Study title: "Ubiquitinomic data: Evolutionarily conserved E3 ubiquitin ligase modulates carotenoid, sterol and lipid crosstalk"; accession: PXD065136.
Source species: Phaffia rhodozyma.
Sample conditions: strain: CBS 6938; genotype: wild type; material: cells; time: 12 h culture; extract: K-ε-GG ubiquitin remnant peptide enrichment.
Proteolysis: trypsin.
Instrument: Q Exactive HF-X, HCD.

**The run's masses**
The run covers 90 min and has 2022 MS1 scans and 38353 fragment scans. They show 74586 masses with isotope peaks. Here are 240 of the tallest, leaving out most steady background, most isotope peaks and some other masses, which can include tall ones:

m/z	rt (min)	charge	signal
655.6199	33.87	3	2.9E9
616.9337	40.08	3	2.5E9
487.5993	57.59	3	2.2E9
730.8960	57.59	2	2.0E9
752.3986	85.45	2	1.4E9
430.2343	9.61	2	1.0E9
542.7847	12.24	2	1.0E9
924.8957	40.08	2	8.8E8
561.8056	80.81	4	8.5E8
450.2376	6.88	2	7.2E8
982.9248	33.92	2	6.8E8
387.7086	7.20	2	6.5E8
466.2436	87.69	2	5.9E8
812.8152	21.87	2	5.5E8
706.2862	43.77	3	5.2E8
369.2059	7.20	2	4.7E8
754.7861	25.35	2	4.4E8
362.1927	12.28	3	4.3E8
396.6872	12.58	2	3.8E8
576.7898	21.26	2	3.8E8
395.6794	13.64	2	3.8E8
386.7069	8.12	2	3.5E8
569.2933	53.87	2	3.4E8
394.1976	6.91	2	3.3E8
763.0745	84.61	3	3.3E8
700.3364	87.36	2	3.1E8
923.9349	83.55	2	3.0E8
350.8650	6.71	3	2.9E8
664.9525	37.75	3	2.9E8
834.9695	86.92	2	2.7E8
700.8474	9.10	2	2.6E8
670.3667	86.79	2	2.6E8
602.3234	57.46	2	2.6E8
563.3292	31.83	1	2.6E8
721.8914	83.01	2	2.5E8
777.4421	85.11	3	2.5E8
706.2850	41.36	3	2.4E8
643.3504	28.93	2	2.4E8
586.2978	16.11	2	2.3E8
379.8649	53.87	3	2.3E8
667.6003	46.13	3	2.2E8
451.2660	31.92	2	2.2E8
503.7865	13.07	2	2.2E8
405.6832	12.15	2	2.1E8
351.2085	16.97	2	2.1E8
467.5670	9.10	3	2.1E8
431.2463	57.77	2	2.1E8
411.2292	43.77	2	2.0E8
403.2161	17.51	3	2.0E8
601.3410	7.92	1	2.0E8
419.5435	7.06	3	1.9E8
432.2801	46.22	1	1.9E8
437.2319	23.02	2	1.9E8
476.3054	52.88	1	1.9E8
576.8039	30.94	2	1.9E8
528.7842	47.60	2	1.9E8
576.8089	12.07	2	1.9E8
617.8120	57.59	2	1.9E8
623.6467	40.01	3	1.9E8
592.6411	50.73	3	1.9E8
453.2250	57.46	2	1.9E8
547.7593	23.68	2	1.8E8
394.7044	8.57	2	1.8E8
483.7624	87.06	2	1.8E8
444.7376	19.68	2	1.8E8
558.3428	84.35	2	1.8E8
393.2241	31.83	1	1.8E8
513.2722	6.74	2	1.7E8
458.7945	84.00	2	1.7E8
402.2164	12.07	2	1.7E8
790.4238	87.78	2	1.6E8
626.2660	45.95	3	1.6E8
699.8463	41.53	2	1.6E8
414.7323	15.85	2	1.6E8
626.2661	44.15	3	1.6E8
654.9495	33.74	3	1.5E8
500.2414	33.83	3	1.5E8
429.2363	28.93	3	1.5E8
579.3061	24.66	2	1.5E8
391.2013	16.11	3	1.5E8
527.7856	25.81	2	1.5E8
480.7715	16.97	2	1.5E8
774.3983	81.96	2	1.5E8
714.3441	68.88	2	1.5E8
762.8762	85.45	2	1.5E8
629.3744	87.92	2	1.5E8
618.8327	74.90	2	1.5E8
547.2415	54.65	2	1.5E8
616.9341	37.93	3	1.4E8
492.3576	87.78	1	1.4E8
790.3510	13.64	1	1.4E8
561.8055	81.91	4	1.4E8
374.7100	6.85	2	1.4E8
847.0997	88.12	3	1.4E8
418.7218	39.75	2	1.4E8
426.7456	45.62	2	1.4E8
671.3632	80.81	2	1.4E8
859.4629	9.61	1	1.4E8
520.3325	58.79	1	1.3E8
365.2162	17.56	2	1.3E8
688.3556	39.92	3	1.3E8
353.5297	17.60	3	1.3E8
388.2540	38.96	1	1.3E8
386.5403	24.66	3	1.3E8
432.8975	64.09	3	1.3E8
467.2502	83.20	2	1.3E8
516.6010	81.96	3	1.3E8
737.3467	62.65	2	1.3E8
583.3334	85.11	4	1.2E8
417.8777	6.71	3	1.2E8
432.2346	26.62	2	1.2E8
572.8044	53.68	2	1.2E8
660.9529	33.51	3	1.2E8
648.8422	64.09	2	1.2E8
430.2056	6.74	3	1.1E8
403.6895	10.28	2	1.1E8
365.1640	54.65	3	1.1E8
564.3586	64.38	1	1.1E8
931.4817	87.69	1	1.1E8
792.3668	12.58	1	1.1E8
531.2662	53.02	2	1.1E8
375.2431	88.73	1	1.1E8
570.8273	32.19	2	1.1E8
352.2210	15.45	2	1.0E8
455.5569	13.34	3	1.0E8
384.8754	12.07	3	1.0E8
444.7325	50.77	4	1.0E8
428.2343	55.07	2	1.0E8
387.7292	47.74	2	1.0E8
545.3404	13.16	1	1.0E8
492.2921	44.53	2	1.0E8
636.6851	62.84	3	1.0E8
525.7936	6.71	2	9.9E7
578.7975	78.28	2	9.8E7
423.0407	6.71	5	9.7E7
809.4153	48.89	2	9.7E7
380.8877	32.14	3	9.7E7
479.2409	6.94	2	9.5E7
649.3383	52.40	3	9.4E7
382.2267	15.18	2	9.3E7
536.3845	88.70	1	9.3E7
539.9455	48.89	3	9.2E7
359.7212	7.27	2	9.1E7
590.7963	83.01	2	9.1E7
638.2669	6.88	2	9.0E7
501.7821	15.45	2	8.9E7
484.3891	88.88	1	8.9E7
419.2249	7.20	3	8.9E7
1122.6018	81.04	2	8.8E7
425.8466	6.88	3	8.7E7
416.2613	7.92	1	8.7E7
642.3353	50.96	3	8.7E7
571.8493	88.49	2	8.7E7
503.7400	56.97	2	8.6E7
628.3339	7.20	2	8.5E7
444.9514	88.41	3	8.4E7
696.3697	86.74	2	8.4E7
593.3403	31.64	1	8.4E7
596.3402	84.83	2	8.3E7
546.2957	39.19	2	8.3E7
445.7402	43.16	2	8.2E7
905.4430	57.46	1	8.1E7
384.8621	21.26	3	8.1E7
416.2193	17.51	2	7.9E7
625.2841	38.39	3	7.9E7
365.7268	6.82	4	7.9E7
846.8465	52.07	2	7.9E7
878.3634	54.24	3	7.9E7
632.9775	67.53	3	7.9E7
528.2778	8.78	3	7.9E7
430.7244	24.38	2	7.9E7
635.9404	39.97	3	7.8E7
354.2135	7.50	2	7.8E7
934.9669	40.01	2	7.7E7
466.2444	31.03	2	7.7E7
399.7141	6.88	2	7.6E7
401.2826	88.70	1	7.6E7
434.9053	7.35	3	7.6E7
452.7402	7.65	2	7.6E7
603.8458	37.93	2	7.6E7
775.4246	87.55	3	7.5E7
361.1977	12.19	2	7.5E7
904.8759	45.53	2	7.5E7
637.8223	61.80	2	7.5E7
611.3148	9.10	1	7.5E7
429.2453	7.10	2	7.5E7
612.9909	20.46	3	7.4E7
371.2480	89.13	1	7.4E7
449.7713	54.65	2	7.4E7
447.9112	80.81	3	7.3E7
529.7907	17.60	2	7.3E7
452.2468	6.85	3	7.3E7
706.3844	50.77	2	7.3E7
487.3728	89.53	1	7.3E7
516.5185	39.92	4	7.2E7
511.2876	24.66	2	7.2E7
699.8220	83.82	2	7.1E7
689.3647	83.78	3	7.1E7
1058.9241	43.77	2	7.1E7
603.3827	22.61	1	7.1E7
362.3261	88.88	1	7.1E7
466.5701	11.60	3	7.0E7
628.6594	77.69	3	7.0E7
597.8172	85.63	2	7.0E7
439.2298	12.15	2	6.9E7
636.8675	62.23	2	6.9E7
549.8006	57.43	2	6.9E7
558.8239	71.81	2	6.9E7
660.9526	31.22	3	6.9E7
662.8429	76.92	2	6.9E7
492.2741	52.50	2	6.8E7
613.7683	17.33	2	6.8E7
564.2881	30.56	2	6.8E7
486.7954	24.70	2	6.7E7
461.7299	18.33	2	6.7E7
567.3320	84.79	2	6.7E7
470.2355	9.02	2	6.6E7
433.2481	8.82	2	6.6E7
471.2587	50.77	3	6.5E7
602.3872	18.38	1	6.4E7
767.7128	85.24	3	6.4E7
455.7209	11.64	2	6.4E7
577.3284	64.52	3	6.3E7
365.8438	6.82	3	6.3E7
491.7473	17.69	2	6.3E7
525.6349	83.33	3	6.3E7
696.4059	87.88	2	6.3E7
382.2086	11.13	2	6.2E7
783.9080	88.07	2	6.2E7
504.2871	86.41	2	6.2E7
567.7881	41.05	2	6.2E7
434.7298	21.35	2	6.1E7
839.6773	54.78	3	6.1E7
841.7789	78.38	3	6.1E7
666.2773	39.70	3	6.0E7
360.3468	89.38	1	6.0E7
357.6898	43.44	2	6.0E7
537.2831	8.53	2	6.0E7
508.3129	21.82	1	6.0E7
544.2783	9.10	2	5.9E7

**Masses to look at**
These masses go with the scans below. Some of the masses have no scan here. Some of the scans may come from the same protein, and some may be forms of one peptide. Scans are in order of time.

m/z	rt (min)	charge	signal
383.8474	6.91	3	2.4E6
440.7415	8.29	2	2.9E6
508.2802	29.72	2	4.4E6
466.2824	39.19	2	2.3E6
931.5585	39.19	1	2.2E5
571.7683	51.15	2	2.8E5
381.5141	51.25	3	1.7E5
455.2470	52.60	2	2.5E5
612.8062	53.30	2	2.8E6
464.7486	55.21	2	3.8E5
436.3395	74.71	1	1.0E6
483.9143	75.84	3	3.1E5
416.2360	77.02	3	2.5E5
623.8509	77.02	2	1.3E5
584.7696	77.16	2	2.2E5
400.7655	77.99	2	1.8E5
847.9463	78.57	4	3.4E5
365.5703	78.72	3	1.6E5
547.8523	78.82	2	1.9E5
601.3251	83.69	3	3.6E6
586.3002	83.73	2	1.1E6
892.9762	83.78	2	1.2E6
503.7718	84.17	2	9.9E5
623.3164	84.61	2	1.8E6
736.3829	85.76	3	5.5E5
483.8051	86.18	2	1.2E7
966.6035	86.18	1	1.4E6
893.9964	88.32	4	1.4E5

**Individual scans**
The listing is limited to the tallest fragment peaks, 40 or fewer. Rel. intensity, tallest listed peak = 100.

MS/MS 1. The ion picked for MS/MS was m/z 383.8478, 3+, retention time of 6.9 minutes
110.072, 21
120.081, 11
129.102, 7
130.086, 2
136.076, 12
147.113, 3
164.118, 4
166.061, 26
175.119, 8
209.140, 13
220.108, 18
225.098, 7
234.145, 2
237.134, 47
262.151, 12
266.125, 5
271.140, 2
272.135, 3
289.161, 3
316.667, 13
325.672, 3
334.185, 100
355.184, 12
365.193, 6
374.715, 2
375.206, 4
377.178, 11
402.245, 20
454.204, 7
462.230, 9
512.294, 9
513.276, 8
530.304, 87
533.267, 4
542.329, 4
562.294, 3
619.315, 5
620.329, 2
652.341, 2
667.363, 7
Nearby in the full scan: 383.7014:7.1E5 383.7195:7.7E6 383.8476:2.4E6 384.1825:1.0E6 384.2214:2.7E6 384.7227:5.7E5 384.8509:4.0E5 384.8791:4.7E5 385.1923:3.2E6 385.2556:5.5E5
Best candidate: SHSAAYAGGNSK
Probability correct: 0.90
Source protein: RNA helicase (A0A0F7SV88, Phaffia rhodozyma)
Peak assignments:
110.072 → imm. H
136.076 → imm. Y
462.230 → y5
225.098 → b2
129.102 → y1-H2O
454.204 → b5
533.267 → y6
147.113 → y1
234.145 → y2
130.086 → y1-NH3

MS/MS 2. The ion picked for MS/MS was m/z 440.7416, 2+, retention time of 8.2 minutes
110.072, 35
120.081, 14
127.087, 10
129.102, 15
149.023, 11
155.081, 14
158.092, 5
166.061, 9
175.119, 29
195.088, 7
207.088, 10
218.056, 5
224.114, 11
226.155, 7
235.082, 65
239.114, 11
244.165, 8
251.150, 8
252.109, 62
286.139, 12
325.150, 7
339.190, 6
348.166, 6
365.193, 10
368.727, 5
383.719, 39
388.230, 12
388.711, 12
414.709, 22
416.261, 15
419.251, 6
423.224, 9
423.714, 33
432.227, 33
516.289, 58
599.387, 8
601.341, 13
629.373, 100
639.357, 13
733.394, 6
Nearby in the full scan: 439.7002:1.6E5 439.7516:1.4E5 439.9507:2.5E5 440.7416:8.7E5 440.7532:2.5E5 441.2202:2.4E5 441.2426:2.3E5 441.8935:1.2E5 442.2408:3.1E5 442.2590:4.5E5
Best candidate: NHLQNVR
Probability correct: 0.99
Source protein: U1 small nuclear ribonucleoprotein C (A0A0F7SFY8, Phaffia rhodozyma)
Peak assignments:
629.373 → y5
235.082 → b2-NH3
252.109 → b2
516.289 → y4
383.719 → y6 2+
110.072 → imm. H
432.227 → precursor-NH3 2+
175.119 → y1
388.230 → y3
224.114 → a2
365.193 → b3
251.150 → internal HL
348.166 → b3-NH3
158.092 → y1-NH3

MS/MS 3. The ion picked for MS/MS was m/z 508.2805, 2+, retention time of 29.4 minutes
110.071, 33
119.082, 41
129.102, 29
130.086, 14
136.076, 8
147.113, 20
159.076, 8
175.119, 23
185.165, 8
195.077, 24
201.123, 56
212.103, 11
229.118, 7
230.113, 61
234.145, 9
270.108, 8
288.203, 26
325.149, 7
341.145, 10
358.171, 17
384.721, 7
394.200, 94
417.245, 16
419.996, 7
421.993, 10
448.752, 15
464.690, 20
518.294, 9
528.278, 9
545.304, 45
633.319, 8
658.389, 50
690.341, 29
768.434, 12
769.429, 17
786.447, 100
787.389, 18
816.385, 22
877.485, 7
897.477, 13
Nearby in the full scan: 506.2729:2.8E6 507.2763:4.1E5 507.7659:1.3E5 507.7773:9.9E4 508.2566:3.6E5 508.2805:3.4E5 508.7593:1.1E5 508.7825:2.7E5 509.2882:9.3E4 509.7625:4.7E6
Best candidate: TQQIQELR
Probability correct: 0.99
Source protein: RNA helicase (A0A0F7SV88, Phaffia rhodozyma)
Peak assignments:
786.447 → y6
230.113 → b2
658.389 → y5
545.304 → y4
288.203 → y2
175.119 → y1
358.171 → b3
417.245 → y3
448.752 → y7-H2O 2+
897.477 → y7-NH3
768.434 → y6-H2O
212.103 → b2-H2O
341.145 → b3-NH3
528.278 → y4-NH3
384.721 → y6-H2O 2+
Probably co-isolated: DLPGDAAAASK (2+, m/z 508.26): y1 147.113, b2 229.118, y2 234.145, y6 518.294, y7 633.319, y8 690.341, y9 787.389

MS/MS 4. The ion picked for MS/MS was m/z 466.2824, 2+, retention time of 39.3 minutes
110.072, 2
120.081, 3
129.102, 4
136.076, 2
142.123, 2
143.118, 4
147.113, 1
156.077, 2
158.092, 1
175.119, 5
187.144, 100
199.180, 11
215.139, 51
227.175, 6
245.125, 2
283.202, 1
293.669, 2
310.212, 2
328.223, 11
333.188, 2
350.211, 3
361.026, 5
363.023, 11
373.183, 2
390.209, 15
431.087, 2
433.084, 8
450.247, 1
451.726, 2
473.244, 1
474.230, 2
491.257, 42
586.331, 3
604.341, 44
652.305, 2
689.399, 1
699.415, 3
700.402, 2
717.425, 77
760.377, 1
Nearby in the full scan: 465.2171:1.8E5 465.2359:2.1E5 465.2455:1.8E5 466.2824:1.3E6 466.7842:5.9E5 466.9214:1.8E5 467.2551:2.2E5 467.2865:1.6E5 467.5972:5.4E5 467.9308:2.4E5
Best candidate: TIILTGASR
Probability correct: 0.99
Source protein: Predicted dehydrogenase (A0A0F7SGZ9, Phaffia rhodozyma)
Peak assignments:
187.144 → a2
717.425 → y7
215.139 → b2
604.341 → y6
491.257 → y5
390.209 → y4
328.223 → b3
199.180 → internal II-CO
227.175 → internal II
175.119 → y1
699.415 → y7-H2O
350.211 → y7-H2O 2+
586.331 → y6-H2O
245.125 → y2-NH3
293.669 → y6-H2O 2+
474.230 → y5-NH3
310.212 → b3-H2O
333.188 → y3
373.183 → y4-NH3
700.402 → y7-NH3
158.092 → y1-NH3
473.244 → y5-H2O

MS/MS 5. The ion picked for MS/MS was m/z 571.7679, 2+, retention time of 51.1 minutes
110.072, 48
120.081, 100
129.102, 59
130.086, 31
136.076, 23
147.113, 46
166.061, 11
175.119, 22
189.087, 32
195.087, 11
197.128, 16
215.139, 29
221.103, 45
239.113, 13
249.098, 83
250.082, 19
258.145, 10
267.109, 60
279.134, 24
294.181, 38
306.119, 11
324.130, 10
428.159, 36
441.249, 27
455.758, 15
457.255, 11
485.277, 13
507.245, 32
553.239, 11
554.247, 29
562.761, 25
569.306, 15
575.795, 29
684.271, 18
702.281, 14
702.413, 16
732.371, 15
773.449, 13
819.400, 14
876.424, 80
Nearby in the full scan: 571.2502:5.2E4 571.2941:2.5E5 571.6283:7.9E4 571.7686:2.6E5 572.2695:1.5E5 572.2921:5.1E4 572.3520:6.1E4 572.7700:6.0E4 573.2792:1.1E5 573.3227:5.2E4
Best candidate: EHGSYGAFFK
Probability correct: 0.99
Source protein: RNA helicase (A0A0F7SV88, Phaffia rhodozyma)
Peak assignments:
120.081 → imm. F
249.098 → b2-H2O
876.424 → y8
267.109 → b2
129.102 → y1-H2O
110.072 → imm. H
147.113 → y1
294.181 → y2
507.245 → y9 2+
130.086 → y1-NH3
441.249 → y3
562.761 → precursor-H2O 2+
136.076 → imm. Y
684.271 → b7-H2O
732.371 → y6
569.306 → y5
819.400 → y7
702.281 → b7
239.113 → a2
306.119 → b3-H2O
195.087 → internal HG
324.130 → b3

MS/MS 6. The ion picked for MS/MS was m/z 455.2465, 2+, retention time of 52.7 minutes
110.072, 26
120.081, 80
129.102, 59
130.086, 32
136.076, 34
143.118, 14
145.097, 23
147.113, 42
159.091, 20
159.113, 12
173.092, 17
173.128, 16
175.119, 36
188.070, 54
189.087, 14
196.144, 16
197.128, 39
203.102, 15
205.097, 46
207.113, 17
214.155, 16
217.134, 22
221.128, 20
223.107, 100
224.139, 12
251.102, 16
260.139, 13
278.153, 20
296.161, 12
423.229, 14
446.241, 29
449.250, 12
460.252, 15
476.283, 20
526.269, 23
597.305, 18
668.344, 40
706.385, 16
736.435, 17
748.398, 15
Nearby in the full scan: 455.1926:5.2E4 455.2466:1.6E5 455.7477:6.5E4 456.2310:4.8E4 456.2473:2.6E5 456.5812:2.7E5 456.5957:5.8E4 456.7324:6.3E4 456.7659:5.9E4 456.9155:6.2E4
Best candidate: QLAATFMK
Probability correct: 0.99
Source protein: RNA helicase (A0A0F7SV88, Phaffia rhodozyma)
Peak assignments:
120.081 → imm. F
129.102 → y1-H2O
147.113 → y1
668.344 → y6
130.086 → y1-NH3
446.241 → precursor-H2O 2+
526.269 → y4
278.153 → y2
597.305 → y5
214.155 → a2
296.161 → b3-NH3
224.139 → b2-H2O

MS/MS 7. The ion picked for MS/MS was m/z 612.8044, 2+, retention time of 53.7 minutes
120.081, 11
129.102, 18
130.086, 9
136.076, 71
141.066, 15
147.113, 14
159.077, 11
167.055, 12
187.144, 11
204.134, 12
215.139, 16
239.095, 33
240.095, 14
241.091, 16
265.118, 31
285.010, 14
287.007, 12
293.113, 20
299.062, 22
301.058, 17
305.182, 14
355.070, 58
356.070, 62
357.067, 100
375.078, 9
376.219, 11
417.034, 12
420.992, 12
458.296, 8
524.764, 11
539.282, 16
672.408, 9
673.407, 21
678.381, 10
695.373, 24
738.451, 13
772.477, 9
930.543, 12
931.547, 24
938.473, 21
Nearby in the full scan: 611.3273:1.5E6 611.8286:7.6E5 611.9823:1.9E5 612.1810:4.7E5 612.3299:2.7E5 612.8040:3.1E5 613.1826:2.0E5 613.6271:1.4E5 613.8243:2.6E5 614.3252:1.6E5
Best candidate: GTQGWGVYATGK
Probability correct: 0.99
Source protein: Predicted dehydrogenase (A0A0F7SGZ9, Phaffia rhodozyma)
Peak assignments:
136.076 → imm. Y
695.373 → y7
938.473 → y9
129.102 → y1-H2O
539.282 → y5
141.066 → b2-H2O
147.113 → y1
305.182 → y3
204.134 → y2
159.077 → b2
524.764 → y10-H2O 2+
376.219 → y4
130.086 → y1-NH3

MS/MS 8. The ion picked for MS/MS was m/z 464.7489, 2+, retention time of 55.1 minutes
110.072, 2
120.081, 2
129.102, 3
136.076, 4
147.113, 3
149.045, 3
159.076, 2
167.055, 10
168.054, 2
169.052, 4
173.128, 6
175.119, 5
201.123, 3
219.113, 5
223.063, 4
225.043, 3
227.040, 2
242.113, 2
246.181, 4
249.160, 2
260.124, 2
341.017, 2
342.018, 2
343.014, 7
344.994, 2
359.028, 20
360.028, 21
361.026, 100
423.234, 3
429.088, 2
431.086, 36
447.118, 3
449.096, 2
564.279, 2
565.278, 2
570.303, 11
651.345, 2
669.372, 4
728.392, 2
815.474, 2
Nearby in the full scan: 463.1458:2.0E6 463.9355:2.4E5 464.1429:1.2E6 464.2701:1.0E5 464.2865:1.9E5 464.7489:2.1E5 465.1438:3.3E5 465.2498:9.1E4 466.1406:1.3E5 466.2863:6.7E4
Best candidate: TGTVFFTR
Probability correct: 0.90
Source protein: SPRY domain-containing proteins (A0A0F7SHI3, Phaffia rhodozyma)
Peak assignments:
570.303 → y4
175.119 → y1
669.372 → y5
423.234 → y3
120.081 → imm. F
159.076 → b2
242.113 → b3-H2O
260.124 → b3

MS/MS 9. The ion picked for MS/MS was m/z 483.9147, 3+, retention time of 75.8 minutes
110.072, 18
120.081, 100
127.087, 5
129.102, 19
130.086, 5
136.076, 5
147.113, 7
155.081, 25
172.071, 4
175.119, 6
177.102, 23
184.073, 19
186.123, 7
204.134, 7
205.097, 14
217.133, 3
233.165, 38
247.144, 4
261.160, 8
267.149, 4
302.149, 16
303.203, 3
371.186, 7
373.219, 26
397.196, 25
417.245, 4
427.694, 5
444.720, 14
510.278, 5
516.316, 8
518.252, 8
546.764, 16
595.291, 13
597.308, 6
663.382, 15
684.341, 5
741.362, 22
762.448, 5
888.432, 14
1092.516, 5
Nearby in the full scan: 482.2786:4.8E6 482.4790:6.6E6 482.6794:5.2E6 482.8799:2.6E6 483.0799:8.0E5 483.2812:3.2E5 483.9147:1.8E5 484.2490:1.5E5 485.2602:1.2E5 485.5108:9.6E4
Best candidate: FLPGFFGSSHPTR
Probability correct: 0.99
Source protein: Amino acid transporters (A0A0F7SNG1, Phaffia rhodozyma)
Peak assignments:
120.081 → imm. F
233.165 → a2
373.219 → y3
397.196 → y11 3+
155.081 → internal PG
741.362 → y7
110.072 → imm. H
546.764 → y10 2+
302.149 → internal PGF
888.432 → y8
444.720 → y8 2+
595.291 → y11 2+
518.252 → y9 2+
261.160 → b2
371.186 → y7 2+
597.308 → y5
175.119 → y1
127.087 → internal PG-CO
510.278 → y4
1092.516 → y10
684.341 → y6
Probably co-isolated: GFVFVNVGK (2+, m/z 483.77): y1 147.113, y2 204.134, b2 205.097, y3 303.203, y4 417.245, y5 516.316, y6 663.382, y7 762.448

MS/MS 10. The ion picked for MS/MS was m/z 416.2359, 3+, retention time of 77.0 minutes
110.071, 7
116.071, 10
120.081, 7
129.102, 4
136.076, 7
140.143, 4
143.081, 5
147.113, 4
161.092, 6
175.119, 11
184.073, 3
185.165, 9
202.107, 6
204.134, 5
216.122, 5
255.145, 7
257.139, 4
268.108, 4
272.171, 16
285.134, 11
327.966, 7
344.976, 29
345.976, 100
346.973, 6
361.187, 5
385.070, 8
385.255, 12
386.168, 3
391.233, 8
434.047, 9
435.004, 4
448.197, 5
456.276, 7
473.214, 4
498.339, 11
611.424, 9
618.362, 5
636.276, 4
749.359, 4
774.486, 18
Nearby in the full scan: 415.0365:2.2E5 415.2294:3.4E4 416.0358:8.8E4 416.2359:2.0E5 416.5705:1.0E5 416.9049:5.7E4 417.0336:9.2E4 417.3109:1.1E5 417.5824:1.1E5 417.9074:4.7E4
Best candidate: STFHYLILPR
Probability correct: 0.99
Source protein: Amino acid transporters (A0A0F7SNG1, Phaffia rhodozyma)
Peak assignments:
774.486 → y6
272.171 → y2
385.255 → y3
498.339 → y4
175.119 → y1
611.424 → y5
110.071 → imm. H
120.081 → imm. F
255.145 → y2-NH3
136.076 → imm. Y
456.276 → y7 2+
161.092 → a2
448.197 → internal FHY
749.359 → b6
636.276 → b5
473.214 → b4

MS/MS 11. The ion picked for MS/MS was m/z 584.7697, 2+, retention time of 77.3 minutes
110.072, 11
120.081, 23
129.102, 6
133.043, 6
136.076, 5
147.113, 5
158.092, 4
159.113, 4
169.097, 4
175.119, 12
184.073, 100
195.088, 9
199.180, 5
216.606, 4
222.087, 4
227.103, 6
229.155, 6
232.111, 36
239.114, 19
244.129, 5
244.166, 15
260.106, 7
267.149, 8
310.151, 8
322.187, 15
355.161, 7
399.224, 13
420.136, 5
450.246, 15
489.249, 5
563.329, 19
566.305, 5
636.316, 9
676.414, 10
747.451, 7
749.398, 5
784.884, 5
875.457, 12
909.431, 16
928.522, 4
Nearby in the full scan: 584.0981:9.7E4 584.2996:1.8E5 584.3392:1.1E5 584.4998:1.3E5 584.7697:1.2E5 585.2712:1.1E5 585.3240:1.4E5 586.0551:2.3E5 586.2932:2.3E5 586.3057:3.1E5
Best candidate: C[+57.0215]VC[+57.0215]LFGGMPK
Probability correct: 0.99
Source protein: RNA helicase (A0A0F7SV88, Phaffia rhodozyma)
Peak assignments:
232.111 → a2
120.081 → imm. F
909.431 → y8
244.166 → y2
636.316 → y6
310.151 → y6-NH3 2+
260.106 → b2
133.043 → a1
129.102 → y1-H2O
147.113 → y1
420.136 → b3
489.249 → y5
749.398 → y7

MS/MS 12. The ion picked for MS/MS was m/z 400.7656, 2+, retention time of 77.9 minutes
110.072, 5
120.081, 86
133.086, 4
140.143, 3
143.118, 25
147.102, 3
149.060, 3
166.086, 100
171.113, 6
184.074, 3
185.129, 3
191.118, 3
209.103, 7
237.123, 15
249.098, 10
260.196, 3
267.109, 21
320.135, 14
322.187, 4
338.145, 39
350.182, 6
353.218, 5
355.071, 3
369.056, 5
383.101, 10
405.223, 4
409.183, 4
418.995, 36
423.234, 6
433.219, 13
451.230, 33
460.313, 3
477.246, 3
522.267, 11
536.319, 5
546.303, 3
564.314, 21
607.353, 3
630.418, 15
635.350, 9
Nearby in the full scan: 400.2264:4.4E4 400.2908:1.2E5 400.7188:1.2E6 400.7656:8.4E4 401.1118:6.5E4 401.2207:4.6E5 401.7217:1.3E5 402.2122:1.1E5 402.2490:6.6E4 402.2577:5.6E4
Best candidate: GLGLSILK
Probability correct: 0.25
Lower-ranked matches: VAGILTVK 0.05
The fragments do not clearly separate these candidates.
Source protein: Predicted dehydrogenase (A0A0F7SGZ9, Phaffia rhodozyma), if the peptide is right
Peak assignments, taking the likeliest candidate:
143.118 → a2
630.418 → y6
171.113 → b2
260.196 → y2
460.313 → y4

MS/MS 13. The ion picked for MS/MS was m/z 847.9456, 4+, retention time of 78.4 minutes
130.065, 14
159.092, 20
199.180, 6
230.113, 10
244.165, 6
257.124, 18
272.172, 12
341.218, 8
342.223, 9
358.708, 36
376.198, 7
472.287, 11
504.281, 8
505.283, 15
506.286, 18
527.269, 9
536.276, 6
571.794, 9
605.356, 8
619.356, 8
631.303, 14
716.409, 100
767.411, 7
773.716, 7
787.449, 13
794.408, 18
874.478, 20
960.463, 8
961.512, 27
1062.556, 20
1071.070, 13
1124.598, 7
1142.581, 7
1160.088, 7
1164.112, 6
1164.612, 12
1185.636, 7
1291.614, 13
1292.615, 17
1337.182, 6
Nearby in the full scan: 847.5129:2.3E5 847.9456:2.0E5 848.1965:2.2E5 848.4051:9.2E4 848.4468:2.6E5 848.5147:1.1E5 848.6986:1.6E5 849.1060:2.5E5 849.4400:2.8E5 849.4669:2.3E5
Best candidate: SSPLRPTSSSAATTSRPK[+114.0429]TLWTSSAPFSIPR
Probability correct: 0.90
Source protein: SPRY domain-containing proteins (A0A0F7SHI3, Phaffia rhodozyma)
Peak assignments:
716.409 → y6
358.708 → y6 2+
961.512 → y9
159.092 → imm. W
874.478 → y8
1062.556 → y10
794.408 → b16 2+
1071.070 → b20 2+
787.449 → y7
272.172 → y2
1164.612 → b21 2+ M+1
472.287 → y4
230.113 → internal SAA
571.794 → b12 2+
527.269 → b11-H2O 2+
619.356 → y5
1142.581 → b12
1337.182 → b25 2+
536.276 → b11 2+
1164.112 → b21 2+

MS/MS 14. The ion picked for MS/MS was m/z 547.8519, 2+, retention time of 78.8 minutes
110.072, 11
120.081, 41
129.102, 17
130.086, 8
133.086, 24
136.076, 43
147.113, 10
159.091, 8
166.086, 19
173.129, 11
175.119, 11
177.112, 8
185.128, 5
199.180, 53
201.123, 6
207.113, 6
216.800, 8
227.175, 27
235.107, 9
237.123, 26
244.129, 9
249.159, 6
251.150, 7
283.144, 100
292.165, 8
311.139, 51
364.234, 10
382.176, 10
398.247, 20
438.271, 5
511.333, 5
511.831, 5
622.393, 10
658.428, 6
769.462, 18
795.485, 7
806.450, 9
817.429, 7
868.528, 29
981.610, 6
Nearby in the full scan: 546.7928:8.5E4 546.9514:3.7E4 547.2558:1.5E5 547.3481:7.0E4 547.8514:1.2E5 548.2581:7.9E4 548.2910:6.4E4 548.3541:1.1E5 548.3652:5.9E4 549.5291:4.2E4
Best candidate: ILVFALYKK
Probability correct: 0.99
Source protein: RNA helicase (A0A0F7SV88, Phaffia rhodozyma)
Peak assignments:
199.180 → a2
136.076 → imm. Y
120.081 → imm. F
868.528 → y7
227.175 → b2
769.462 → y6
129.102 → y1-H2O
622.393 → y5
147.113 → y1
130.086 → y1-NH3
981.610 → y8
438.271 → y3

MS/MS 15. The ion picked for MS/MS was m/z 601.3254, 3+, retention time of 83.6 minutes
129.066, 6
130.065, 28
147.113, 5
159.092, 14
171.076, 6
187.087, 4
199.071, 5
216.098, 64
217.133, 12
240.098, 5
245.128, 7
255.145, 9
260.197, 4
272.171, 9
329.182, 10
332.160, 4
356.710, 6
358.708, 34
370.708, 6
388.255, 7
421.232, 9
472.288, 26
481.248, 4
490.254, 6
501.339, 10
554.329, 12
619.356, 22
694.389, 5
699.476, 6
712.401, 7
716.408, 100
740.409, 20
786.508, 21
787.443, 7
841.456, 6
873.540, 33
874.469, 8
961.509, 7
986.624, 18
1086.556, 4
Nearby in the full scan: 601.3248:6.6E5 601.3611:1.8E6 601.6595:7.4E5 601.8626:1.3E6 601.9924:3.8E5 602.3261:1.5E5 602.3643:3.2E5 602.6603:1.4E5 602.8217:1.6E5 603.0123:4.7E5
Compared with scan 13, the neutral mass is about 1586.80 Da lighter. The peaks in common include scan 13's y2, y4, y5, y6, y6 2+, y7, y8 and y9. Shifted by that mass, divided by the ion's charge: scan 13's b21 2+ to 370.708 (b5 2+ here).
Best candidate: PK[+114.0429]TLWTSSAPFSIPR
Probability correct: 0.99
Source protein: SPRY domain-containing proteins (A0A0F7SHI3, Phaffia rhodozyma)
Peak assignments:
716.408 → y6
358.708 → y6 2+
472.288 → y4
619.356 → y5
740.409 → b5
159.092 → imm. W
217.133 → internal PF-CO
554.329 → b4
272.171 → y2
421.232 → b6 2+
255.145 → y2-NH3
874.469 → y8
961.509 → y9
787.443 → y7
245.128 → internal PF
370.708 → b5 2+
841.456 → b6
1086.556 → b9
332.160 → internal PFS

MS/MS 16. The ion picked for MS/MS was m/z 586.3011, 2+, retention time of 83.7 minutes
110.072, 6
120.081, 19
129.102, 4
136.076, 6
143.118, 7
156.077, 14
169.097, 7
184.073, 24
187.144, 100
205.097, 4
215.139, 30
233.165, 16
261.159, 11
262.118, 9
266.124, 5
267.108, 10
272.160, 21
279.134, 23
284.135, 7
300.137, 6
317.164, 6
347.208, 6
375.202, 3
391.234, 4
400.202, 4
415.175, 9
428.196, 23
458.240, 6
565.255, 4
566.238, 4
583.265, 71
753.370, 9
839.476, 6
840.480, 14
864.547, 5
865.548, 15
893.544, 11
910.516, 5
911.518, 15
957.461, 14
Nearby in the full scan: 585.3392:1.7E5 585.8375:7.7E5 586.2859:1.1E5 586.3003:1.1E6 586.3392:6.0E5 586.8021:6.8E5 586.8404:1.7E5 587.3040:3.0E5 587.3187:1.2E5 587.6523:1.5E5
Best candidate: TLGFGIPAMQH
Probability correct: 0.99
Source protein: RNA helicase (A0A0F7SV88, Phaffia rhodozyma)
Peak assignments:
187.144 → a2
583.265 → y5
215.139 → b2
428.196 → internal PAMQ
272.160 → b3
120.081 → imm. F
156.077 → y1
957.461 → y9
267.108 → y2-NH3
415.175 → y3
753.370 → y7
262.118 → internal GFG
284.135 → y2
169.097 → internal PA
110.072 → imm. H
300.137 → internal PAM
458.240 → b5-H2O
266.124 → y2-H2O
566.238 → y5-NH3
205.097 → internal GF
375.202 → internal LGFG

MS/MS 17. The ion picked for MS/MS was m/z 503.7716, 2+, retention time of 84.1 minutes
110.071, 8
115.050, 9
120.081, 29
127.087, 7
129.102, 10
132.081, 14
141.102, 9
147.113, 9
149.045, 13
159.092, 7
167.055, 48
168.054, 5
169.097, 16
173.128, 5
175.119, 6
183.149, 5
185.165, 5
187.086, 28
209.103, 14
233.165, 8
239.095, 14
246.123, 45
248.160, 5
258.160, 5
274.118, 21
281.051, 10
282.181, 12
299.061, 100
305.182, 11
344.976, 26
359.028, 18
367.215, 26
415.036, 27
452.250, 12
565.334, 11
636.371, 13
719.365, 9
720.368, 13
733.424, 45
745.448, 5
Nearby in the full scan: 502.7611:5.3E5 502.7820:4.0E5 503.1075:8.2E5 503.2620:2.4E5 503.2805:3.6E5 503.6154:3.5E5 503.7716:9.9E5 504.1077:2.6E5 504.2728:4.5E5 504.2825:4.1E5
Best candidate: SWPALFTGK
Probability correct: 0.99
Source protein: RNA helicase (A0A0F7SV88, Phaffia rhodozyma)
Peak assignments:
733.424 → y7
246.123 → a2
120.081 → imm. F
367.215 → y7 2+
274.118 → b2
636.371 → y6
282.181 → internal PAL
452.250 → y4
565.334 → y5
305.182 → y3
129.102 → y1-H2O
147.113 → y1
159.092 → imm. W

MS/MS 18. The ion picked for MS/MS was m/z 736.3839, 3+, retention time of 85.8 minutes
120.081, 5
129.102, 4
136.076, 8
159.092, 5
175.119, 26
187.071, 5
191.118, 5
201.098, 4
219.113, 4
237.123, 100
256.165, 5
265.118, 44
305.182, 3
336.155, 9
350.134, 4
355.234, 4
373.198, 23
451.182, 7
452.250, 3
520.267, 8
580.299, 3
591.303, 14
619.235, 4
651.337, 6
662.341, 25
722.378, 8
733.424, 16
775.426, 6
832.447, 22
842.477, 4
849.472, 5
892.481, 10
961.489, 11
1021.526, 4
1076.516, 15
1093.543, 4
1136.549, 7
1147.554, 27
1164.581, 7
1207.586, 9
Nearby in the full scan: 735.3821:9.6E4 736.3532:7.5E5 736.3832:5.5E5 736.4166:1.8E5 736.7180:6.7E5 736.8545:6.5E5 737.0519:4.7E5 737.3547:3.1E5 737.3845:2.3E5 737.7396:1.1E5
Compared with scan 17, this peptide measures about 1200.60 Da heavier. Shared peaks include that scan's y3, y4 and y7.
Best candidate: AFSKPTPIQAC[+57.0215]SWPALFTGK
Probability correct: 0.90
Source protein: RNA helicase (A0A0F7SV88, Phaffia rhodozyma)
Peak assignments:
733.424 → y7
191.118 → a2
159.092 → imm. W
120.081 → imm. F
129.102 → y1-H2O
842.477 → b8
219.113 → b2
305.182 → y3
452.250 → y4

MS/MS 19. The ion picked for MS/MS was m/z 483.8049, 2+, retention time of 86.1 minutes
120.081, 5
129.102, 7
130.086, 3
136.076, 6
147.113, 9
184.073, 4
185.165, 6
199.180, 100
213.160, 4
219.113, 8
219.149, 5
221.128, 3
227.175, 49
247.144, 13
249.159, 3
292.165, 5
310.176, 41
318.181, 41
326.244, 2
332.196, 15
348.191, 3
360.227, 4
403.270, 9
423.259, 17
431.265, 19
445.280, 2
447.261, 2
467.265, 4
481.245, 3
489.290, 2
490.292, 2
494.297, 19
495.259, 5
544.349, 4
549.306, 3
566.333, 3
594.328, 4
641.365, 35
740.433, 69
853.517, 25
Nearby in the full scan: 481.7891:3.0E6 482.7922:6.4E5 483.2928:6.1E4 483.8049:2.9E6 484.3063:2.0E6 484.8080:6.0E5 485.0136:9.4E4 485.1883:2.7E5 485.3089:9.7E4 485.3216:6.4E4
Relative to scan 14, this peptide measures about 128.09 Da lighter. Recurring here: that scan's b2 and y1. Shifted by that mass: scan 14's y3 to 310.176 (y2 here), y5 to 494.297 (y4 here), y6 to 641.365 (y5 here), y7 to 740.433 (y6 here), y8 to 853.517 (y7 here).
Best candidate: ILVFALYK
Probability correct: 0.99
Source protein: RNA helicase (A0A0F7SV88, Phaffia rhodozyma)
Peak assignments:
199.180 → a2
740.433 → y6
227.175 → b2
318.181 → internal VFA
310.176 → y2
641.365 → y5
853.517 → y7
494.297 → y4
431.265 → internal LVFA
423.259 → y3
332.196 → internal FAL
247.144 → internal VF
147.113 → y1
219.113 → internal FA
129.102 → y1-H2O
185.165 → internal LV-CO
136.076 → imm. Y
120.081 → imm. F
219.149 → internal VF-CO
292.165 → y2-H2O
495.259 → internal FALY
213.160 → internal LV
360.227 → internal LVF
544.349 → b5
130.086 → y1-NH3
348.191 → internal ALY
326.244 → b3

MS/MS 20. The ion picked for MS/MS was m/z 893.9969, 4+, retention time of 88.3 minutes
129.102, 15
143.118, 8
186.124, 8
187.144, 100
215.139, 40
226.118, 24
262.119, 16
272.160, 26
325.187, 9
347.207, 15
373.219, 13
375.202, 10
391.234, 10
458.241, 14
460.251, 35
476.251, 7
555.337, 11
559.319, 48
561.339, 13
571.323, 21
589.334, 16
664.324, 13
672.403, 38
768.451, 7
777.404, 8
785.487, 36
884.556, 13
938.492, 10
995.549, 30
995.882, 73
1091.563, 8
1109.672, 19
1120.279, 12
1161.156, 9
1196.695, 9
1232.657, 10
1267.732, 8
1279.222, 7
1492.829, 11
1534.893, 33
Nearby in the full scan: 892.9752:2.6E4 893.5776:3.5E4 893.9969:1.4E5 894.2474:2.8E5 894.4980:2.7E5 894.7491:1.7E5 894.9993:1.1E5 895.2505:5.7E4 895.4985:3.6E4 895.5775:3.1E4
Best candidate: TLGFGIPAMQHVIATAASSGKPVAASPQVLIVSPTR
Probability correct: 0.90
Source protein: RNA helicase (A0A0F7SV88, Phaffia rhodozyma)
Peak assignments:
187.144 → a2
995.882 → y30 3+ M+1
559.319 → y5
215.139 → b2
672.403 → y6
785.487 → y7
460.251 → y4
1534.893 → y15
995.549 → y30 3+
272.160 → b3
226.118 → internal PQ
571.323 → b6-H2O
1109.672 → y10
262.119 → internal GFG
589.334 → b6
458.241 → b5-H2O
373.219 → y3
664.324 → internal PAMQHV
561.339 → a6
884.556 → y8
1120.279 → y34 3+
555.337 → y10 2+
1492.829 → y30 2+
375.202 → internal LGFG
1232.657 → b26 2+
325.187 → internal PQV
1196.695 → y11
1161.156 → y24 2+
186.124 → internal GK
1267.732 → y12
1279.222 → y26 2+
476.251 → b5

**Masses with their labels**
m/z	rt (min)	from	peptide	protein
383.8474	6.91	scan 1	SHSAAYAGGNSK	RNA helicase (A0A0F7SV88)
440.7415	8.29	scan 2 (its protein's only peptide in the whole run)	NHLQNVR	U1 small nuclear ribonucleoprotein C (A0A0F7SFY8) (rests on one peptide)
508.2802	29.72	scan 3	TQQIQELR	RNA helicase (A0A0F7SV88)
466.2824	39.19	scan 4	TIILTGASR	Predicted dehydrogenase (A0A0F7SGZ9)
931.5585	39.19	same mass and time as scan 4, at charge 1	TIILTGASR	Predicted dehydrogenase (A0A0F7SGZ9)
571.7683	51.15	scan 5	EHGSYGAFFK	RNA helicase (A0A0F7SV88)
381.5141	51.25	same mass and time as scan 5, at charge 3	EHGSYGAFFK	RNA helicase (A0A0F7SV88)
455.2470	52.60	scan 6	QLAATFMK	RNA helicase (A0A0F7SV88)
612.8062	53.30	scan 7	GTQGWGVYATGK	Predicted dehydrogenase (A0A0F7SGZ9)
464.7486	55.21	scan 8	TGTVFFTR	SPRY domain-containing proteins (A0A0F7SHI3)
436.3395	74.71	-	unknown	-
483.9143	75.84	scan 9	FLPGFFGSSHPTR	Amino acid transporters (A0A0F7SNG1)
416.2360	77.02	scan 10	STFHYLILPR	Amino acid transporters (A0A0F7SNG1)
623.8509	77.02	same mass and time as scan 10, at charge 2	STFHYLILPR	Amino acid transporters (A0A0F7SNG1)
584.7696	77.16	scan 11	C[+57.0215]VC[+57.0215]LFGGMPK	RNA helicase (A0A0F7SV88)
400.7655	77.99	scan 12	GLGLSILK (only a guess)	Predicted dehydrogenase (A0A0F7SGZ9), if the peptide is right
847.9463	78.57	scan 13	SSPLRPTSSSAATTSRPK[+114.0429]TLWTSSAPFSIPR	SPRY domain-containing proteins (A0A0F7SHI3)
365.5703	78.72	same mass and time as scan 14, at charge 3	ILVFALYKK	RNA helicase (A0A0F7SV88)
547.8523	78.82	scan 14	ILVFALYKK	RNA helicase (A0A0F7SV88)
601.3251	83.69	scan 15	PK[+114.0429]TLWTSSAPFSIPR	SPRY domain-containing proteins (A0A0F7SHI3)
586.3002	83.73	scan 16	TLGFGIPAMQH	RNA helicase (A0A0F7SV88)
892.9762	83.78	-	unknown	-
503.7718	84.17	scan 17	SWPALFTGK	RNA helicase (A0A0F7SV88)
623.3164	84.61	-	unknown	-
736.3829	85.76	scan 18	AFSKPTPIQAC[+57.0215]SWPALFTGK	RNA helicase (A0A0F7SV88)
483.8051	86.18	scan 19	ILVFALYK	RNA helicase (A0A0F7SV88)
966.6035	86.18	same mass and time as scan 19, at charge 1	ILVFALYK	RNA helicase (A0A0F7SV88)
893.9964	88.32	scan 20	TLGFGIPAMQHVIATAASSGKPVAASPQVLIVSPTR	RNA helicase (A0A0F7SV88)

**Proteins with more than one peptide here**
- Scans 1, 3, 5, 6, 11, 14, 16, 17, 18, 19 and 20: 11 peptides of RNA helicase (A0A0F7SV88, Phaffia rhodozyma). These scans cover residues 188-207, 220-255, 276-293, 368-375, 416-427, 432-440 and 572-581 of its 595 residues.
- Scans 4 and 7: 2 peptides of Predicted dehydrogenase (A0A0F7SGZ9, Phaffia rhodozyma). These scans cover residues 5-13 and 144-155 of its 256 residues. Scan 12 may belong here too.
- Scans 8, 13 and 15: 3 peptides of SPRY domain-containing proteins (A0A0F7SHI3, Phaffia rhodozyma). These scans cover residues 343-350 and 480-510 of its 850 residues.
- Scans 9 and 10: 2 peptides of Amino acid transporters (A0A0F7SNG1, Phaffia rhodozyma). These scans cover residues 42-51 and 598-610 of its 770 residues.